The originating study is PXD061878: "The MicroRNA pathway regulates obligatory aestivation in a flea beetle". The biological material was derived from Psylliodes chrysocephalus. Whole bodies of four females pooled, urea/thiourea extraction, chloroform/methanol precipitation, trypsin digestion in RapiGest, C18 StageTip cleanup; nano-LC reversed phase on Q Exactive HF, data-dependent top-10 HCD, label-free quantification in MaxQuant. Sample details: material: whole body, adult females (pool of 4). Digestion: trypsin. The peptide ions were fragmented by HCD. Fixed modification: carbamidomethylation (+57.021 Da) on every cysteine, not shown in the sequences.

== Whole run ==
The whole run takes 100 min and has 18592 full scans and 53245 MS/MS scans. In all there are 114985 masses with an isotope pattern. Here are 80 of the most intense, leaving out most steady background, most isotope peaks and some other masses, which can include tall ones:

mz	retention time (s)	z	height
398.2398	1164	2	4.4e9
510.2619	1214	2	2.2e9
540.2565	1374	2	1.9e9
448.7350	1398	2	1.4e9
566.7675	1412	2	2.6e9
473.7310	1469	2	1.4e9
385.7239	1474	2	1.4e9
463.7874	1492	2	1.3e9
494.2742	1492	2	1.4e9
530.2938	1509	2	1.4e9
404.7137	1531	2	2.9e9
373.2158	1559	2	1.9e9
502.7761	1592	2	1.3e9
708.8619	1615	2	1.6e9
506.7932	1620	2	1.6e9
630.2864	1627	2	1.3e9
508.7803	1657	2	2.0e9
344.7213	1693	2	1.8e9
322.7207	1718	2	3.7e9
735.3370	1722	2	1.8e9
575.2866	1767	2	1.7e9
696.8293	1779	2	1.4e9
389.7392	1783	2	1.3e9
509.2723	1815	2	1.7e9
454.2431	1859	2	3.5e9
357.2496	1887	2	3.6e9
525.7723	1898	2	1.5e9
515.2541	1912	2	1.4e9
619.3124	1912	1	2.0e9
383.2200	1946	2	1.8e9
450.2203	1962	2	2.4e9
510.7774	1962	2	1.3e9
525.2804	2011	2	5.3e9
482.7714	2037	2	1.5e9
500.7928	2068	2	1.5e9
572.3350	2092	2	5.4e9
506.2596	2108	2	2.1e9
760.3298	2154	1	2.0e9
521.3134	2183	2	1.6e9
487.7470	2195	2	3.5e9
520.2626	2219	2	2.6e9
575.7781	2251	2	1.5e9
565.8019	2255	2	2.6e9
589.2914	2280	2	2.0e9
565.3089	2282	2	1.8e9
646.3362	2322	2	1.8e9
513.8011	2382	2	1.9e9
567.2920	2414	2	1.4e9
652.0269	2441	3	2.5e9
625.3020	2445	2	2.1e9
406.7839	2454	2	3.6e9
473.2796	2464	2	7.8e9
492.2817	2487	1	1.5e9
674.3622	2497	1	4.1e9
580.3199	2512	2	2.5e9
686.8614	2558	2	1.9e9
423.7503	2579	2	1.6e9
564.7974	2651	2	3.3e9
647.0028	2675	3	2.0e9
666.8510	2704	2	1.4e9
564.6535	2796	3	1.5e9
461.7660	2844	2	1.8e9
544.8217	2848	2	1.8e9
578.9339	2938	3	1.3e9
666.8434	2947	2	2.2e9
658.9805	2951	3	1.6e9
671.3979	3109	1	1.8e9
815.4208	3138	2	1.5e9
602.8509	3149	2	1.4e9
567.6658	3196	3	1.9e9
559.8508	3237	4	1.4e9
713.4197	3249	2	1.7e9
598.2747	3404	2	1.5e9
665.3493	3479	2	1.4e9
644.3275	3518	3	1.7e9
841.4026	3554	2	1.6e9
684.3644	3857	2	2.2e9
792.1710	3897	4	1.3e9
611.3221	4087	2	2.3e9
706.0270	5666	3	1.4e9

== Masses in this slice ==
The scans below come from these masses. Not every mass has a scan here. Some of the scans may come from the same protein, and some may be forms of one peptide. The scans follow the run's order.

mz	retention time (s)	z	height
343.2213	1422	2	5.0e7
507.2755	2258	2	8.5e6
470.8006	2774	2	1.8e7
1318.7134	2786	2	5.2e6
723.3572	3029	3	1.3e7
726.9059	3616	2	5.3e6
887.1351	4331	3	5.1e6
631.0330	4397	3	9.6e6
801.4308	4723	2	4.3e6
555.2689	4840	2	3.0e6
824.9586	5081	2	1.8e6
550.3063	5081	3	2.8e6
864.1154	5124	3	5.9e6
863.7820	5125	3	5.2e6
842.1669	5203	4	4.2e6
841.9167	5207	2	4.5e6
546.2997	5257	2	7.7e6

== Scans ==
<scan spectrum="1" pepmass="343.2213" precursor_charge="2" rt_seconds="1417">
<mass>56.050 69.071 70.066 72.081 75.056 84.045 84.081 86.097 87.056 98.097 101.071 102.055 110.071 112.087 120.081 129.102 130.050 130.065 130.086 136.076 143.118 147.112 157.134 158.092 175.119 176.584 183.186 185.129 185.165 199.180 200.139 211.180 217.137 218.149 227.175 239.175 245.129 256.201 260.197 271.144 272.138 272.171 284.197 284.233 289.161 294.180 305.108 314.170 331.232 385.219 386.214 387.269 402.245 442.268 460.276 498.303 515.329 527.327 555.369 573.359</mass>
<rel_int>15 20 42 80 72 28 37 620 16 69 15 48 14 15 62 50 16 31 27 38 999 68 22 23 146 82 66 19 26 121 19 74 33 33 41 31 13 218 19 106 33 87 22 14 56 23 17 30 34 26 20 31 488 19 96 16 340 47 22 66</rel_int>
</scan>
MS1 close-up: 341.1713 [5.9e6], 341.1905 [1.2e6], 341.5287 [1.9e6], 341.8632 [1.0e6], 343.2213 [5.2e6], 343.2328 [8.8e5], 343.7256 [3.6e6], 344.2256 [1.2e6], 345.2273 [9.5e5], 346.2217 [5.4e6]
Annotated peaks: nothing assigned
Best candidate: no reliable match

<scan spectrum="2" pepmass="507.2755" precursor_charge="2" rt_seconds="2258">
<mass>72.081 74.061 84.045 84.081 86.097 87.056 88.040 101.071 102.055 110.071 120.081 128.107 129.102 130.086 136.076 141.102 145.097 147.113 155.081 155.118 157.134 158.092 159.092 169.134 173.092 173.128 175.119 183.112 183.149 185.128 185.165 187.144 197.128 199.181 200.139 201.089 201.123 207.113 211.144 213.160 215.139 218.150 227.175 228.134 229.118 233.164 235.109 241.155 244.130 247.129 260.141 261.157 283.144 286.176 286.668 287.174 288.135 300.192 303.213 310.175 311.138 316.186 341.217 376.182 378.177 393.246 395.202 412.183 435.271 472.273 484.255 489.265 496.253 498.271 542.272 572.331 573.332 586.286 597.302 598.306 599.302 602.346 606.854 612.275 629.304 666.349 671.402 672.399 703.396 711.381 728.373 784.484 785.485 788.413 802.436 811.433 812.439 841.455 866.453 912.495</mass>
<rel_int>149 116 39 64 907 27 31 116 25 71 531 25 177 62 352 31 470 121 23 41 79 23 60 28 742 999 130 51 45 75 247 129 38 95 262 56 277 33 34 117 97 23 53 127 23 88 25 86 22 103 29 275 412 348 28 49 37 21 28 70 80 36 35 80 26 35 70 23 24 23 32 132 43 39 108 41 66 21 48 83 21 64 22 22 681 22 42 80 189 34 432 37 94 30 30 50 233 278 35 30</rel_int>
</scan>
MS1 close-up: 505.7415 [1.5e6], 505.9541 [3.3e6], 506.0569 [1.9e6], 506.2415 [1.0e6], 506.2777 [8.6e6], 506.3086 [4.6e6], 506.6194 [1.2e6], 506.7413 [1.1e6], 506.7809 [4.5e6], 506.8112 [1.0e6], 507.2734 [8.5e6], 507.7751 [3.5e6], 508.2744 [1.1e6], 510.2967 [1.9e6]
Annotated peaks: 175.119 -> y1; 395.202 -> y3; 542.272 -> y4; 629.304 -> y5; 728.373 -> y6; 841.455 -> y7; 912.495 -> y8; 173.092 -> b2; 286.176 -> b3; 472.273 -> b5; 158.092 -> y1-NH3; 378.177 -> y3-NH3; 612.275 -> y5-NH3; 155.081 -> b2-H2O; 74.061 -> a1; 145.097 -> a2; 498.271 -> precursor-H2O++; 157.134 -> int AL-CO; 185.128 -> int AL; 185.165 -> int LV-CO; 207.113 -> int SF-CO; 213.160 -> int LV; 235.109 -> int SF; 300.192 -> int LVS; 72.081 -> immonium V; 86.097 -> immonium L/I; 120.081 -> immonium F; 136.076 -> immonium Y
Best candidate: TALVSFGYR 0.99

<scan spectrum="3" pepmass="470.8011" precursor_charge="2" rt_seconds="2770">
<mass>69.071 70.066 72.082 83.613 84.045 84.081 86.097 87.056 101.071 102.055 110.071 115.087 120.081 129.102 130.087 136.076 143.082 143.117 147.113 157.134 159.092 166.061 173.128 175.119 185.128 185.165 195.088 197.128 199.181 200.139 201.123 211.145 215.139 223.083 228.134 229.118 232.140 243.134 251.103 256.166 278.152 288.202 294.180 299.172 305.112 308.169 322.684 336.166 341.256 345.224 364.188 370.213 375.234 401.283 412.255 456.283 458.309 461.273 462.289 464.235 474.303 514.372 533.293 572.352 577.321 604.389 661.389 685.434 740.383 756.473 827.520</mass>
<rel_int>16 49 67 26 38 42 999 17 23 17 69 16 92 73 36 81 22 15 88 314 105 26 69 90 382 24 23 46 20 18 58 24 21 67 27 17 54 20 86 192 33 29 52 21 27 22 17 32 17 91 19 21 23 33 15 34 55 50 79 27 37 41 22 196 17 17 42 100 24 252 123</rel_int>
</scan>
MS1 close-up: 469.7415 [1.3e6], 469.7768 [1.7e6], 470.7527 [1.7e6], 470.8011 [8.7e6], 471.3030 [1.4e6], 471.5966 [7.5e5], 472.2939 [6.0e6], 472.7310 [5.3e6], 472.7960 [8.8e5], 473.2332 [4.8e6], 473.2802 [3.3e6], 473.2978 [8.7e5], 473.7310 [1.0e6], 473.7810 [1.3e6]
Annotated peaks: 175.119 -> y1; 232.140 -> y2; 345.224 -> y3; 458.309 -> y4; 572.352 -> y5; 685.434 -> y6; 756.473 -> y7; 185.128 -> b2; 256.166 -> b3; 157.134 -> a2; 462.289 -> precursor-NH3++; 115.087 -> int AA-CO; 143.082 -> int AA; 200.139 -> int LN-CO; 228.134 -> int LN; 299.172 -> int ALN; 412.255 -> int ALNI; 86.097 -> immonium L/I; 87.056 -> immonium N
Best candidate: IAALNILGR 0.99

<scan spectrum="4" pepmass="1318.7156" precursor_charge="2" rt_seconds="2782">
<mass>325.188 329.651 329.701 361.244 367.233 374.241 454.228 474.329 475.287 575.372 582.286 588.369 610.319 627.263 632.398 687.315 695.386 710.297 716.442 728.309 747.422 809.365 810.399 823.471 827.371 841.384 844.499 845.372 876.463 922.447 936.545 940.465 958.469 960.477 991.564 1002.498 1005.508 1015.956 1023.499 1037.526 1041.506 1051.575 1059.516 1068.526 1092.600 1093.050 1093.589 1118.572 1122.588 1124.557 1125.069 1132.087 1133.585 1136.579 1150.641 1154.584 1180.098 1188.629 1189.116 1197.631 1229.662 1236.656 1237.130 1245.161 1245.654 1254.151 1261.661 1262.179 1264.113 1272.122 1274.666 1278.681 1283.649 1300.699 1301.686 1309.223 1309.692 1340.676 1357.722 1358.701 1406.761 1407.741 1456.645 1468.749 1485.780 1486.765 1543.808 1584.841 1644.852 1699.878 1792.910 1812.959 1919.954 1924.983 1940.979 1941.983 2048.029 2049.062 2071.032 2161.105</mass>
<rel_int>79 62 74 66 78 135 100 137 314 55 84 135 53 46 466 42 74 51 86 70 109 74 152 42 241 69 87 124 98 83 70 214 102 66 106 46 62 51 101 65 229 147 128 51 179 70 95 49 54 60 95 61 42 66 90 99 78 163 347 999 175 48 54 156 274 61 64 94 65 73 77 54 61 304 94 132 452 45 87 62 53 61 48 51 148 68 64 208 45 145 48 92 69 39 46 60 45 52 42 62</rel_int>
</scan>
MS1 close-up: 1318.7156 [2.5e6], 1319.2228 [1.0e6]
Annotated peaks: 374.241 -> y3; 475.287 -> y4; 588.369 -> y5; 716.442 -> y6; 844.499 -> y7; 991.564 -> y8; 1092.600 -> y9; 1229.662 -> y10; 1357.722 -> y11; 1485.780 -> y12; 1584.841 -> y13; 1699.878 -> y14; 1812.959 -> y15; 1197.631 -> y20++; 1261.661 -> y21++; 823.471 -> b7; 936.545 -> b8; 1051.575 -> b9; 1150.641 -> b10; 1278.681 -> b11; 1406.761 -> b12; 1543.808 -> b13; 1644.852 -> b14; 2048.029 -> b17; 2161.105 -> b18; 1188.629 -> b20++; 1245.161 -> b21++; 1340.676 -> y11-NH3; 1468.749 -> y12-NH3; 1189.116 -> y20-NH3++; 695.386 -> b12-NH3++; 1122.588 -> b19-H2O++; 1180.098 -> b20-NH3++; 1236.656 -> b21-NH3++; 1309.223 -> precursor-H2O++; 1309.692 -> precursor-NH3++; 325.188 -> int PLN; 454.228 -> int PLNE; 582.286 -> int PLNEQ; 1245.654 -> b21++ iso1
Best candidate: IKPLNEQLDVQQHTFQQITNLK at M+1 0.99

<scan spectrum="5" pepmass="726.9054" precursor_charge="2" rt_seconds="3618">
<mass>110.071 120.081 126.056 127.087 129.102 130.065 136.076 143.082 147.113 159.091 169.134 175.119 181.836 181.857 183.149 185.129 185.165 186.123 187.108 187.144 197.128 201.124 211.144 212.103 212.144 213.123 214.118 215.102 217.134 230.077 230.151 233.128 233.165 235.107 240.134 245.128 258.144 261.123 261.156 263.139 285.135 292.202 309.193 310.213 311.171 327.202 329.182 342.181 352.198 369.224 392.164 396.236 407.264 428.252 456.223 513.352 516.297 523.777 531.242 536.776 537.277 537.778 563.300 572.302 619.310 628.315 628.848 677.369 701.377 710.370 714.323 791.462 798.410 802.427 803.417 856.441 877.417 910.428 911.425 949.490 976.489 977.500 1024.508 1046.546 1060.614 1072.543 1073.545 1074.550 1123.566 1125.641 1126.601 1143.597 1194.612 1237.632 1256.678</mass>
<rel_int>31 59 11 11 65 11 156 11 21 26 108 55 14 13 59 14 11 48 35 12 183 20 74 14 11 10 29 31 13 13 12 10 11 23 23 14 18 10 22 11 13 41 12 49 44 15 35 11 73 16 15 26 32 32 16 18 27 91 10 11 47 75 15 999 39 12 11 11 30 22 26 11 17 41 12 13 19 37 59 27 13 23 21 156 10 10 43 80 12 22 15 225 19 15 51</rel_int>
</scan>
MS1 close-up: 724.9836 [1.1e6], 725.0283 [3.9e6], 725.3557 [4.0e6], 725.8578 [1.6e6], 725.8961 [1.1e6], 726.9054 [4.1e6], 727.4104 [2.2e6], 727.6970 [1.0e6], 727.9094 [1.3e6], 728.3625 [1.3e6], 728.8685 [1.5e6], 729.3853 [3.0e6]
Annotated peaks: 175.119 -> y1; 516.297 -> y4; 701.377 -> y6; 802.427 -> y7; 949.490 -> y8; 1046.546 -> y9; 523.777 -> y9++; 1143.597 -> y10; 572.302 -> y10++; 1256.678 -> y11; 628.848 -> y11++; 677.369 -> y12++; 197.128 -> b2; 310.213 -> b3; 407.264 -> b4; 563.300 -> y10-H2O++; 292.202 -> b3-H2O; 169.134 -> a2; 183.149 -> int PL-CO; 211.144 -> int PL; 217.134 -> int PF-CO; 245.128 -> int PF; 342.181 -> int PPF; 120.081 -> immonium F
Best candidate: VPLPPFTGQPMLR 0.99

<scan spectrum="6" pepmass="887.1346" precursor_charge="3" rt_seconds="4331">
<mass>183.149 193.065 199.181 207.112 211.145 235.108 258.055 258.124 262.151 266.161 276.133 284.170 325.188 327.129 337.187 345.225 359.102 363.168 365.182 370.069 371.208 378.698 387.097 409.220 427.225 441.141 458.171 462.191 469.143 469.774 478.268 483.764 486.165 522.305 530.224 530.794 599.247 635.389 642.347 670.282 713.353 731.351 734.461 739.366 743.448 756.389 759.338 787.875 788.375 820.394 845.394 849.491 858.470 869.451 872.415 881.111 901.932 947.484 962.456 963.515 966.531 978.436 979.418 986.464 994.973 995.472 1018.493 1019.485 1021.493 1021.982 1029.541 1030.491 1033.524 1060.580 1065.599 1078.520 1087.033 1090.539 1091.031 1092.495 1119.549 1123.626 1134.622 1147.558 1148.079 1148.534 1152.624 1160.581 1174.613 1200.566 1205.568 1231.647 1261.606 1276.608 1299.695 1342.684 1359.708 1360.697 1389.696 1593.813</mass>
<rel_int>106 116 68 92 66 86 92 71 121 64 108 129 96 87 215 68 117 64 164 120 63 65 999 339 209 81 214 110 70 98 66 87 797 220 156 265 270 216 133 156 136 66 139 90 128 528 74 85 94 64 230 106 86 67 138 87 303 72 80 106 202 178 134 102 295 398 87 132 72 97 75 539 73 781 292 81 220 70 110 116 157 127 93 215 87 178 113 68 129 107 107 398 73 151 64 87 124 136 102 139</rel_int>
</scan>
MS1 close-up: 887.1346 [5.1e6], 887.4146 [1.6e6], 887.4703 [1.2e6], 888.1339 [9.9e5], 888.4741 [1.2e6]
Annotated peaks: 262.151 -> y2; 409.220 -> y3; 522.305 -> y4; 635.389 -> y5; 734.461 -> y6; 849.491 -> y7; 1060.580 -> y9; 530.794 -> y9++; 1174.613 -> y10; 1231.647 -> y11; 1359.708 -> y12; 1593.813 -> y14; 642.347 -> b6; 756.389 -> b7; 378.698 -> b7++; 427.225 -> b8++; 966.531 -> b9; 483.764 -> b9++; 1065.599 -> b10; 1152.624 -> b11; 1299.695 -> b12; 1342.684 -> y12-NH3; 211.145 -> b2-NH3; 325.188 -> b3-H2O; 739.366 -> b7-NH3; 1134.622 -> b11-H2O; 327.129 -> int PND; 363.168 -> int SFQ
Best candidate: KVDAEVNPLVSFQGNPNDVLIFSR at M+1 0.99

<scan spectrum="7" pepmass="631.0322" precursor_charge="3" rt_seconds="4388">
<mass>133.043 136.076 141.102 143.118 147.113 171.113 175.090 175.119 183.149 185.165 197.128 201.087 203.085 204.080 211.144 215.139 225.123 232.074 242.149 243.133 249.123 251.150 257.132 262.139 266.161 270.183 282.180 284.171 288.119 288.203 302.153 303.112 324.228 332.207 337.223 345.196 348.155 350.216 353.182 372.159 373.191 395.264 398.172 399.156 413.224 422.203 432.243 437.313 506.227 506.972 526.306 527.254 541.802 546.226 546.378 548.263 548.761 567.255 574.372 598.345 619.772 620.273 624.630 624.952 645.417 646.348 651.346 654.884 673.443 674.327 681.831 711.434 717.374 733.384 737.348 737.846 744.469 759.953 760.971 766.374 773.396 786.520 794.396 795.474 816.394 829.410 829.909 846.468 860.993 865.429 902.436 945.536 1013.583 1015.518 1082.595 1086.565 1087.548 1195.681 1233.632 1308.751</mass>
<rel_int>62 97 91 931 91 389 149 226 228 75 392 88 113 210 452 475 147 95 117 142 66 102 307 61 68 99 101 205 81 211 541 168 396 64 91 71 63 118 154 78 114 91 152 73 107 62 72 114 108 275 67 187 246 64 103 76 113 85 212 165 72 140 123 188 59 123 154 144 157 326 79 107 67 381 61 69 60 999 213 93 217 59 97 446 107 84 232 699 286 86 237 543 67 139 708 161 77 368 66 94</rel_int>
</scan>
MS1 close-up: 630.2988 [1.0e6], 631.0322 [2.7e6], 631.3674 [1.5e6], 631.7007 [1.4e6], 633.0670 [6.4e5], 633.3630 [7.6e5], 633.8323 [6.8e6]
Annotated peaks: 175.119 -> y1; 288.203 -> y2; 646.348 -> y5; 733.384 -> y6; 846.468 -> y7; 945.536 -> y8; 1082.595 -> y9; 541.802 -> y9++; 1195.681 -> y10; 598.345 -> y10++; 654.884 -> y11++; 711.434 -> y12++; 759.953 -> y13++; 795.474 -> y14++; 860.993 -> y15++; 171.113 -> b2; 302.153 -> b3; 373.191 -> b4; 143.118 -> a2; 345.196 -> a4; 175.090 -> int MA-CO; 183.149 -> int PL-CO; 203.085 -> int MA; 211.144 -> int PL; 215.139 -> int EI-CO; 225.123 -> int EI-H2O; 243.133 -> int EI; 251.150 -> int LH; 282.180 -> int APL; 324.228 -> int PLI; 350.216 -> int LHV; 395.264 -> int APLI; 413.224 -> int LMAP; 437.313 -> int PLIL; 574.372 -> int PLILH; 673.443 -> int PLILHV
Best candidate: GLMAPLILHVLSTQEIR 0.99

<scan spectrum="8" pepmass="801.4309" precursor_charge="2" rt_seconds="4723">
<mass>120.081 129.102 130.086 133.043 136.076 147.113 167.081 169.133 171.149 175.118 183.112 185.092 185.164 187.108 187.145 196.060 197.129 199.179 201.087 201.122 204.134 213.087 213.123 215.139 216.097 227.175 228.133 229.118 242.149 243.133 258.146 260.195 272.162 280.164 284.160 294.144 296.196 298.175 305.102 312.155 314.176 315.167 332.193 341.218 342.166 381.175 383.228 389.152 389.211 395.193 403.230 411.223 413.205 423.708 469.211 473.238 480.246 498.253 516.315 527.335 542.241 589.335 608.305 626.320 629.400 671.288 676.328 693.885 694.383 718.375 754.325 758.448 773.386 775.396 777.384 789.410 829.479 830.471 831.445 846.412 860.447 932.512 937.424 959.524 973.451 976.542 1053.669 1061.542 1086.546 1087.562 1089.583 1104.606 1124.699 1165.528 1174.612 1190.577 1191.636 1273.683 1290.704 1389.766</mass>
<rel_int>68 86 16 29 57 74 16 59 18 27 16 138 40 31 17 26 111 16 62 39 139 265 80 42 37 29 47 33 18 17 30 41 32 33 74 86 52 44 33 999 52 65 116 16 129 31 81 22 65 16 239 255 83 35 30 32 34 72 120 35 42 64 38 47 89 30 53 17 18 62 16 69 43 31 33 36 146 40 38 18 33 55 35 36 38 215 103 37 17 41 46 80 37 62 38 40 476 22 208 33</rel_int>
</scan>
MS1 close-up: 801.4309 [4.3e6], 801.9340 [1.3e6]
Annotated peaks: 147.113 -> y1; 204.134 -> y2; 332.193 -> y3; 403.230 -> y4; 516.315 -> y5; 629.400 -> y6; 758.448 -> y7; 829.479 -> y8; 976.542 -> y9; 1104.606 -> y10; 1191.636 -> y11; 1290.704 -> y12; 1389.766 -> y13; 213.087 -> b2; 312.155 -> b3; 411.223 -> b4; 498.253 -> b5; 626.320 -> b6; 773.386 -> b7; 1086.546 -> b10; 129.102 -> y1-H2O; 130.086 -> y1-NH3; 187.108 -> y2-NH3; 315.167 -> y3-NH3; 959.524 -> y9-NH3; 1174.612 -> y11-NH3; 1273.683 -> y12-NH3; 294.144 -> b3-H2O; 480.246 -> b5-H2O; 608.305 -> b6-H2O; 185.092 -> a2; 284.160 -> a3; 383.228 -> a4; 169.133 -> int PV-CO; 197.129 -> int PV; 199.179 -> int LL-CO; 201.087 -> int AE; 215.139 -> int EL-CO; 216.097 -> int SQ; 227.175 -> int LL; 243.133 -> int EL; 296.196 -> int PVV; 120.081 -> immonium F
Best candidate: DPVVSQFAELLAQGK 0.99

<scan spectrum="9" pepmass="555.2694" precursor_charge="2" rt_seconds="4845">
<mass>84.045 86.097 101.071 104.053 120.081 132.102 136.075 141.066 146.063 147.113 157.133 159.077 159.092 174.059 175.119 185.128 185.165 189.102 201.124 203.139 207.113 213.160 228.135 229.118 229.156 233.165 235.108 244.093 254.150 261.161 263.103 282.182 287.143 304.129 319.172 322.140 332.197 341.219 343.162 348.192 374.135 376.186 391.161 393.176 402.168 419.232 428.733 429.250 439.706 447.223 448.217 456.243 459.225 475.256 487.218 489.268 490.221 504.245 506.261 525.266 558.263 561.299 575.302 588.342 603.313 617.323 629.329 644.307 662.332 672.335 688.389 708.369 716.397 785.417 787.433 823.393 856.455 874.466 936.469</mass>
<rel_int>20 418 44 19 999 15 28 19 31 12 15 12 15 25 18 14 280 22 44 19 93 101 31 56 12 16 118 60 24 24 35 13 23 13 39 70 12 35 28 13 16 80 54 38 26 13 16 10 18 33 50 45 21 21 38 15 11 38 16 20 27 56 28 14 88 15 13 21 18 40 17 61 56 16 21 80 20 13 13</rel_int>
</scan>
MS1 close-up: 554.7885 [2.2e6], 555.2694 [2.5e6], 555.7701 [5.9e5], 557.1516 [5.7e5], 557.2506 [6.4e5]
Annotated peaks: 175.119 -> y1; 319.172 -> y3; 448.217 -> y4; 561.299 -> y5; 708.369 -> y6; 823.393 -> y7; 936.469 -> y8; 174.059 -> b1; 287.143 -> b2; 402.168 -> b3; 644.307 -> b5-H2O; 146.063 -> a1; 201.124 -> int ID-CO; 229.118 -> int ID; 233.165 -> int FI-CO; 235.108 -> int DF-CO; 261.161 -> int FI; 263.103 -> int DF; 376.186 -> int IDF; 447.223 -> int FIEG; 489.268 -> int IDFI; 84.045 -> immonium E-H2O; 86.097 -> immonium L/I; 104.053 -> immonium M; 120.081 -> immonium F
Best candidate: [Acetyl]-MIDFIEGSR 0.99

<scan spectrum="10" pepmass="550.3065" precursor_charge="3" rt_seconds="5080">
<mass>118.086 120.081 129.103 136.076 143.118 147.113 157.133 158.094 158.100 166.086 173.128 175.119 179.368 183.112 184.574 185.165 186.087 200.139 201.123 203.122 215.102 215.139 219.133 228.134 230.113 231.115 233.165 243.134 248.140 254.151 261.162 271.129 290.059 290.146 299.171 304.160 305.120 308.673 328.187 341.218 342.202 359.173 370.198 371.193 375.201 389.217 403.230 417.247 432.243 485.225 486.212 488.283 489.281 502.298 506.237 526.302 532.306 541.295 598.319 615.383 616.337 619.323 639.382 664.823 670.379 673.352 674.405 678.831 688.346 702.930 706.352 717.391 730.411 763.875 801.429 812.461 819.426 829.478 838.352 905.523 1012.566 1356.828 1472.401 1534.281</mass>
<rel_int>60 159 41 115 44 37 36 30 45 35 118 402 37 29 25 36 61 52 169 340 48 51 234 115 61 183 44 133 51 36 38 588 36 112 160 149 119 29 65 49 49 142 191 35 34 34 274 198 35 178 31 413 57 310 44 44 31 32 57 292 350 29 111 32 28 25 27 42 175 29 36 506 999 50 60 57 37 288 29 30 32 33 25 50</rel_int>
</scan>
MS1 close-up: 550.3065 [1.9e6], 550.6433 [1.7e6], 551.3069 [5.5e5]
Annotated peaks: 175.119 -> y1; 304.160 -> y2; 417.247 -> y3; 488.283 -> y4; 616.337 -> y5; 308.673 -> y5++; 717.391 -> y6; 231.115 -> b2; 359.173 -> b3; 506.237 -> b4; 619.323 -> b5; 706.352 -> b6; 158.094 -> y1-NH3; 598.319 -> y5-H2O; 812.461 -> y7-H2O; 1012.566 -> y9-H2O; 688.346 -> b6-H2O; 801.429 -> b7-H2O; 203.122 -> a2; 375.201 -> int VQF; 389.217 -> int QFL; 120.081 -> immonium F
Best candidate: MVQFLSLLTQAIER 0.99

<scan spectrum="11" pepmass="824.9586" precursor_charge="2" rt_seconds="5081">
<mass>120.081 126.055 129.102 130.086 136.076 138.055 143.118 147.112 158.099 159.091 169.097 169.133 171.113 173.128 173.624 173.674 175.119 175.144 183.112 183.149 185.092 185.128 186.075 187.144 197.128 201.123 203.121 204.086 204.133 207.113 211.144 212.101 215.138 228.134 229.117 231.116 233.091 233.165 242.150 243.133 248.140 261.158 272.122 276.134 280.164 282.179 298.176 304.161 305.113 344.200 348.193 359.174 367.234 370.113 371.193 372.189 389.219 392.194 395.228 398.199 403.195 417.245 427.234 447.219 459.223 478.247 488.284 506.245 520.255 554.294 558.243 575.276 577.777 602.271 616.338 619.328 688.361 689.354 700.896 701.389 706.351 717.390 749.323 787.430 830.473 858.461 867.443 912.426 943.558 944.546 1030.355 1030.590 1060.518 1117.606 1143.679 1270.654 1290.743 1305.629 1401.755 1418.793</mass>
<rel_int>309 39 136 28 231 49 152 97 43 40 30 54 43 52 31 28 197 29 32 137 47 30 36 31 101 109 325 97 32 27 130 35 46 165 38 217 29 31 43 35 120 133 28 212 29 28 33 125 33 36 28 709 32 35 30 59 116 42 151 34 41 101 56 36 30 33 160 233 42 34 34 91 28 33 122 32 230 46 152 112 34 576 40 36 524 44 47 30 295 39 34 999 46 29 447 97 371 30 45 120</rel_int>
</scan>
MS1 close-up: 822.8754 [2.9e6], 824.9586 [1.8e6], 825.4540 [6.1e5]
Same neutral mass as scan 10, in a different charge state and at about the same time. Recurring here: that scan's b5, b6, y1, y2, y3, y4, y5 and y6.
Annotated peaks: 175.119 -> y1; 304.161 -> y2; 417.245 -> y3; 488.284 -> y4; 616.338 -> y5; 717.390 -> y6; 830.473 -> y7; 943.558 -> y8; 1030.590 -> y9; 1143.679 -> y10; 1290.743 -> y11; 1418.793 -> y12; 231.116 -> b2; 359.174 -> b3; 506.245 -> b4; 619.328 -> b5; 706.351 -> b6; 700.896 -> y12-H2O++; 701.389 -> y12-NH3++; 203.121 -> a2; 478.247 -> a4; 173.128 -> int LS-CO; 183.112 -> int LS-H2O; 185.128 -> int AI; 187.144 -> int LT-CO; 197.128 -> int LT-H2O; 201.123 -> int LS; 215.138 -> int LT; 228.134 -> int VQ; 233.165 -> int FL-CO; 243.133 -> int IE; 248.140 -> int QF-CO; 261.158 -> int FL; 276.134 -> int QF; 348.193 -> int FLS; 389.219 -> int QFL; 120.081 -> immonium F
Best candidate: MVQFLSLLTQAIER 0.99

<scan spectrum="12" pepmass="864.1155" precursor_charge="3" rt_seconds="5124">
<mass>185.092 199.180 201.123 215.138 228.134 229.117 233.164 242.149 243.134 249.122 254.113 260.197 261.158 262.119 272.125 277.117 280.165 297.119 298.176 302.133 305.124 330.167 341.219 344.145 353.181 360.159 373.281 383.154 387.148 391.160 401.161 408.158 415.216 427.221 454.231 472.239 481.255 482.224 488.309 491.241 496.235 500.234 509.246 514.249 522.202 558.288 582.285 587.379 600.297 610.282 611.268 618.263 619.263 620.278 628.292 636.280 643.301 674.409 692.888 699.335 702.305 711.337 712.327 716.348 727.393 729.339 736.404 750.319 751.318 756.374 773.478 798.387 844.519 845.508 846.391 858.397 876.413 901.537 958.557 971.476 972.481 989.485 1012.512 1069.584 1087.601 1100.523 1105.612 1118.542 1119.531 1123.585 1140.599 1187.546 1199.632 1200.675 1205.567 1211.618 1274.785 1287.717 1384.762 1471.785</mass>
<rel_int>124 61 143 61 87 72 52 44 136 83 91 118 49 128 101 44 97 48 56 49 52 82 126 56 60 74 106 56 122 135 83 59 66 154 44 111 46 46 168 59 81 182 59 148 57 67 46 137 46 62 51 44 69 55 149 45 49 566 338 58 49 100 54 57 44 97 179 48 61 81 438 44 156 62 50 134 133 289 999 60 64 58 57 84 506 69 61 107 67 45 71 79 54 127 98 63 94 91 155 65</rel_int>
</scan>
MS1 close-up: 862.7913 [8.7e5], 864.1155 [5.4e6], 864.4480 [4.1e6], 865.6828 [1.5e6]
Annotated peaks: 260.197 -> y2; 373.281 -> y3; 488.309 -> y4; 587.379 -> y5; 674.409 -> y6; 773.478 -> y7; 844.519 -> y8; 901.537 -> y9; 958.557 -> y10; 1087.601 -> y11; 1200.675 -> y12; 1287.717 -> y13; 1384.762 -> y14; 692.888 -> y14++; 1471.785 -> y15; 736.404 -> y15++; 272.125 -> b3; 387.148 -> b4; 500.234 -> b5; 628.292 -> b6; 729.339 -> b7; 876.413 -> b8; 989.485 -> b9; 1118.542 -> b10; 1205.567 -> b11; 1069.584 -> y11-H2O; 727.393 -> y15-H2O++; 254.113 -> b3-H2O; 482.224 -> b5-H2O; 610.282 -> b6-H2O; 611.268 -> b6-NH3; 711.337 -> b7-H2O; 858.397 -> b8-H2O; 971.476 -> b9-H2O; 1100.523 -> b10-H2O; 1187.546 -> b11-H2O; 472.239 -> a5; 600.297 -> a6; 185.092 -> int SP; 201.123 -> int SL; 215.138 -> int LE-CO; 228.134 -> int GAV; 229.117 -> int DL; 233.164 -> int FL-CO; 242.149 -> int LQ; 243.134 -> int LE; 249.122 -> int TF; 261.158 -> int FL; 280.165 -> int PSL-H2O; 298.176 -> int PSL; 302.133 -> int SVD; 330.167 -> int LES; 344.145 -> int DDL; 415.216 -> int SVDL; 427.221 -> int LESP; 972.481 -> b9-H2O iso1
Best candidate: GVDDLQTFLESPSLEGGAVSVDLLK at M+1 0.99

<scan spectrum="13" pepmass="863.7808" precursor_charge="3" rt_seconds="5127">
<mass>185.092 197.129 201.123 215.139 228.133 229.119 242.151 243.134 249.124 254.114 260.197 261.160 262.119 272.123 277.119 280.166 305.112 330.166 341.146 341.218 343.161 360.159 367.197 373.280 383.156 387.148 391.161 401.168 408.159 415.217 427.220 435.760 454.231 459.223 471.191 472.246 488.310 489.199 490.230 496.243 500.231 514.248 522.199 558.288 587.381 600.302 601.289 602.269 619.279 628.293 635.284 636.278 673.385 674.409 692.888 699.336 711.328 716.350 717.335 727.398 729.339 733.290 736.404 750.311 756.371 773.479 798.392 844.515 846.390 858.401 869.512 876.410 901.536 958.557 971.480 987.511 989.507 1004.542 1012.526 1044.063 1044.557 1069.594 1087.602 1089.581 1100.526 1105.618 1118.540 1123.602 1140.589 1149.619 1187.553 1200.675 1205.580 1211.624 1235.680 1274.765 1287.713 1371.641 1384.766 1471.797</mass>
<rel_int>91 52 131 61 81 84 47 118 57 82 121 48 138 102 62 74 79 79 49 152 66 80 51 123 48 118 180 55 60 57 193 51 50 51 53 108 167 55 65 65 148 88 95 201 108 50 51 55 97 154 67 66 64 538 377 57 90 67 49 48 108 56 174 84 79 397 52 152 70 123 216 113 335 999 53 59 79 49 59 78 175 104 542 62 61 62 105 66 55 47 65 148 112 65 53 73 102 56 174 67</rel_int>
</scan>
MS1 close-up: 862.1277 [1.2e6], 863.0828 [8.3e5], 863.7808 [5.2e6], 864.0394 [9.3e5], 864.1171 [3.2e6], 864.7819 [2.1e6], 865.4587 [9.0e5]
Annotated peaks: 260.197 -> y2; 373.280 -> y3; 488.310 -> y4; 587.381 -> y5; 674.409 -> y6; 773.479 -> y7; 844.515 -> y8; 901.536 -> y9; 958.557 -> y10; 1087.602 -> y11; 1200.675 -> y12; 1287.713 -> y13; 1384.766 -> y14; 692.888 -> y14++; 1471.797 -> y15; 736.404 -> y15++; 272.123 -> b3; 387.148 -> b4; 500.231 -> b5; 628.293 -> b6; 729.339 -> b7; 876.410 -> b8; 989.507 -> b9; 1118.540 -> b10; 1205.580 -> b11; 1069.594 -> y11-H2O; 727.398 -> y15-H2O++; 254.114 -> b3-H2O; 711.328 -> b7-H2O; 858.401 -> b8-H2O; 971.480 -> b9-H2O; 1100.526 -> b10-H2O; 1187.553 -> b11-H2O; 1371.641 -> b13-H2O; 600.302 -> a6; 185.092 -> int SP; 201.123 -> int SL; 215.139 -> int LE-CO; 228.133 -> int GAV; 229.119 -> int DL; 242.151 -> int LQ; 243.134 -> int LE; 249.124 -> int TF; 261.160 -> int FL; 330.166 -> int LES; 401.168 -> int ESPS; 415.217 -> int SVDL; 427.220 -> int LESP
Best candidate: GVDDLQTFLESPSLEGGAVSVDLLK 0.99

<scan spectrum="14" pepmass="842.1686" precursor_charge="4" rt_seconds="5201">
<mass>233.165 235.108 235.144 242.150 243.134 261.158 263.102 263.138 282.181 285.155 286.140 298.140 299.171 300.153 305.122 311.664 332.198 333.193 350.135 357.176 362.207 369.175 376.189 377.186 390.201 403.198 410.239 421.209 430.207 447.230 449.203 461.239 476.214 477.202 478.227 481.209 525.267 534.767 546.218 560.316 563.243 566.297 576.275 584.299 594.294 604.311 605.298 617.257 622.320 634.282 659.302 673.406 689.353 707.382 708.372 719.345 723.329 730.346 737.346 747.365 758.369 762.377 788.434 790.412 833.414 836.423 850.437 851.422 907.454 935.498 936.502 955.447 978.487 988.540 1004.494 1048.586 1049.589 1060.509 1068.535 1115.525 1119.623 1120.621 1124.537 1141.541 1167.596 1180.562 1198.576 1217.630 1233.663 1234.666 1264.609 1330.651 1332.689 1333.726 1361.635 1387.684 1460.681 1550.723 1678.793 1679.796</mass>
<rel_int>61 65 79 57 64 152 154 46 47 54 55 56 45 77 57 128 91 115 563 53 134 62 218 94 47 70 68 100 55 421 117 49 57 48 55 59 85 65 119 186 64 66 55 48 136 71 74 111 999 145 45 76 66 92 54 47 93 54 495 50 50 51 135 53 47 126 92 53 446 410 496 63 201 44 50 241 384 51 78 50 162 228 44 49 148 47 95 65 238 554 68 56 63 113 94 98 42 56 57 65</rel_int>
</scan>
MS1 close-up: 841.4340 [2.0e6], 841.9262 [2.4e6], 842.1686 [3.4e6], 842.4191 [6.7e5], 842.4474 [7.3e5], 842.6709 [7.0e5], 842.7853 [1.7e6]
Annotated peaks: 261.158 -> y2; 362.207 -> y3; 525.267 -> y4; 263.138 -> y4++; 622.320 -> y5; 311.664 -> y5++; 737.346 -> y6; 369.175 -> y6++; 850.437 -> y7; 907.454 -> y8; 978.487 -> y9; 1141.541 -> y10; 1198.576 -> y11; 1361.635 -> y12; 1460.681 -> y13; 1180.562 -> y20++; 1264.609 -> y22++; 263.102 -> b2; 376.189 -> b3; 447.230 -> b4; 594.294 -> b5; 707.382 -> b6; 836.423 -> b7; 1004.494 -> b9; 604.311 -> y5-H2O; 605.298 -> y5-NH3; 719.345 -> y6-H2O; 833.414 -> y7-NH3; 1124.537 -> y10-NH3; 1115.525 -> y19-NH3++; 576.275 -> b5-H2O; 689.353 -> b6-H2O; 235.108 -> a2; 566.297 -> a5; 242.150 -> int AGI; 282.181 -> int PAL; 286.140 -> int GID; 298.140 -> int EPA; 300.153 -> int DIA; 332.198 -> int IAF; 357.176 -> int AGID; 390.201 -> int FLE; 410.239 -> int PALQ; 461.239 -> int AFLE; 476.214 -> int PYTN; 477.202 -> int DPYT; 546.218 -> int FCTH
Best candidate: FDIAFLEPALQFCTHLVYGYAGIDPYTNK at M+2 0.98

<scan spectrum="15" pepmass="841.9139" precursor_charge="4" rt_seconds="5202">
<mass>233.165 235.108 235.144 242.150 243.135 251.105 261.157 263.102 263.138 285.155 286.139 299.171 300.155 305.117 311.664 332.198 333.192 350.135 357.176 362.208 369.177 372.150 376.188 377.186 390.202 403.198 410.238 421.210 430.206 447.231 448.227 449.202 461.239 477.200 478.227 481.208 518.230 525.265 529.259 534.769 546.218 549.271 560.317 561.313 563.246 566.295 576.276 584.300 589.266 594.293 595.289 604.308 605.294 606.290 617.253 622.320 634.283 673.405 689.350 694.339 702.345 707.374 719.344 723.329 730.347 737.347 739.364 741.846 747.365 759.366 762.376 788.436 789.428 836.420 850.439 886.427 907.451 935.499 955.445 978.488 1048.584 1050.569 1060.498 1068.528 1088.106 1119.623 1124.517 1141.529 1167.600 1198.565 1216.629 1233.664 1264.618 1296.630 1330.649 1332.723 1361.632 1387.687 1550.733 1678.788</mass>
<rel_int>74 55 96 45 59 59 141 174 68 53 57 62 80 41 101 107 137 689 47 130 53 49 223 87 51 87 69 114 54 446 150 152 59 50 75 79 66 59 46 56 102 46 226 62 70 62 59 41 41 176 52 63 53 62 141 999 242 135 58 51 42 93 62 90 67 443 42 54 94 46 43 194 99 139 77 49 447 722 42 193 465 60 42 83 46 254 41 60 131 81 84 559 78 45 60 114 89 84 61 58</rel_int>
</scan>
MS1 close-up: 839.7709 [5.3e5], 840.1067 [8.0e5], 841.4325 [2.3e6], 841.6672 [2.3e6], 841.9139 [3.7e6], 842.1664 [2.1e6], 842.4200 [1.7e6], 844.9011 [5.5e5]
Annotated peaks: 261.157 -> y2; 362.208 -> y3; 525.265 -> y4; 263.138 -> y4++; 622.320 -> y5; 311.664 -> y5++; 737.347 -> y6; 369.177 -> y6++; 850.439 -> y7; 907.451 -> y8; 978.488 -> y9; 1198.565 -> y11; 1361.632 -> y12; 1264.618 -> y22++; 886.427 -> y23+++; 263.102 -> b2; 376.188 -> b3; 447.231 -> b4; 594.293 -> b5; 707.374 -> b6; 836.420 -> b7; 604.308 -> y5-H2O; 605.294 -> y5-NH3; 719.344 -> y6-H2O; 1124.517 -> y10-NH3; 576.276 -> b5-H2O; 235.108 -> a2; 566.295 -> a5; 242.150 -> int AGI; 286.139 -> int GID; 300.155 -> int DIA; 332.198 -> int IAF; 357.176 -> int AGID; 390.202 -> int FLE; 410.238 -> int PALQ; 461.239 -> int AFLE; 477.200 -> int DPYT
Best candidate: FDIAFLEPALQFCTHLVYGYAGIDPYTNK at M+1 0.90; else FDIAFLEPALQ[Deamidated]FCTHLVYGYAGIDPYTNK 0.05
The extra dalton could be deamidation or an isotope peak.

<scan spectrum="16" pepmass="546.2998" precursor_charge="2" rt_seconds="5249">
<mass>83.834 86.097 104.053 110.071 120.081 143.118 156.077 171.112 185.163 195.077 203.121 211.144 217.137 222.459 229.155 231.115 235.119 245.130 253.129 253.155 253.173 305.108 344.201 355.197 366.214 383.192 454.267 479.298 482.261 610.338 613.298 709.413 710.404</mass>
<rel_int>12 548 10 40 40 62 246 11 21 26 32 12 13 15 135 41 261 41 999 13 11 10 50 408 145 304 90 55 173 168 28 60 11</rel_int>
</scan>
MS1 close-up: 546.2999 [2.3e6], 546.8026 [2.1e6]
Annotated peaks: nothing assigned
Best candidate: no confident match

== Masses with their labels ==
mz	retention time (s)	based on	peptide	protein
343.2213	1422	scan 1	not assigned	-
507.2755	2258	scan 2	TALVSFGYR	Programmed cell death protein 6 (A0A9P0CQK9)
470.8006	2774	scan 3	IAALNILGR	Rieske domain-containing protein (A0A9P0CKT7)
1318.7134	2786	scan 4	IKPLNEQLDVQQHTFQQITNLK at M+1	GH18 domain-containing protein (A0A9P0D5I4)
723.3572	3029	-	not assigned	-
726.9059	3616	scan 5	VPLPPFTGQPMLR	Constitutive coactivator of PPAR-gamma-like protein 1 homolog (A0A9P0G7I8)
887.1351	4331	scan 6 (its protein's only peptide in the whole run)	KVDAEVNPLVSFQGNPNDVLIFSR at M+1	Serpin domain-containing protein (A0A9P0D9C2) (rests on one peptide)
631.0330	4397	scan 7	GLMAPLILHVLSTQEIR	Constitutive coactivator of PPAR-gamma-like protein 1 homolog (A0A9P0G7I8)
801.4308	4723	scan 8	DPVVSQFAELLAQGK	Rieske domain-containing protein (A0A9P0CKT7)
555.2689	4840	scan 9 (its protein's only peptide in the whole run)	[Acetyl]-MIDFIEGSR	Nucleoporin Nup37 (A0A9P0CPK2) (rests on one peptide)
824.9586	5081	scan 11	MVQFLSLLTQAIER	Constitutive coactivator of PPAR-gamma-like protein 1 homolog (A0A9P0G7I8)
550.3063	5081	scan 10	MVQFLSLLTQAIER	Constitutive coactivator of PPAR-gamma-like protein 1 homolog (A0A9P0G7I8)
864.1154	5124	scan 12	GVDDLQTFLESPSLEGGAVSVDLLK at M+1	Constitutive coactivator of PPAR-gamma-like protein 1 homolog (A0A9P0G7I8)
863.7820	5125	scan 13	GVDDLQTFLESPSLEGGAVSVDLLK	Constitutive coactivator of PPAR-gamma-like protein 1 homolog (A0A9P0G7I8)
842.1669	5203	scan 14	FDIAFLEPALQFCTHLVYGYAGIDPYTNK at M+2	GH18 domain-containing protein (A0A9P0D5I4)
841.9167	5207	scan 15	FDIAFLEPALQFCTHLVYGYAGIDPYTNK at M+1	GH18 domain-containing protein (A0A9P0D5I4)
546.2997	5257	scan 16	not assigned	-

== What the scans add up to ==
- Scans 3 and 8: 2 peptides of Rieske domain-containing protein (PSYICH_LOCUS3349, A0A9P0CKT7). These scans cover residues 457-465 and 525-539 of its 560 residues.
- Scans 4, 14 and 15: 2 peptides of GH18 domain-containing protein (PSYICH_LOCUS14918, A0A9P0D5I4). These scans cover residues 72-122 of its 484 residues.
- Scans 5, 7, 10, 11, 12 and 13: 4 peptides of Constitutive coactivator of PPAR-gamma-like protein 1 homolog (PSYICH_LOCUS257, A0A9P0G7I8). These scans cover residues 2-26, 81-94, 503-519 and 788-800 of its 1003 residues.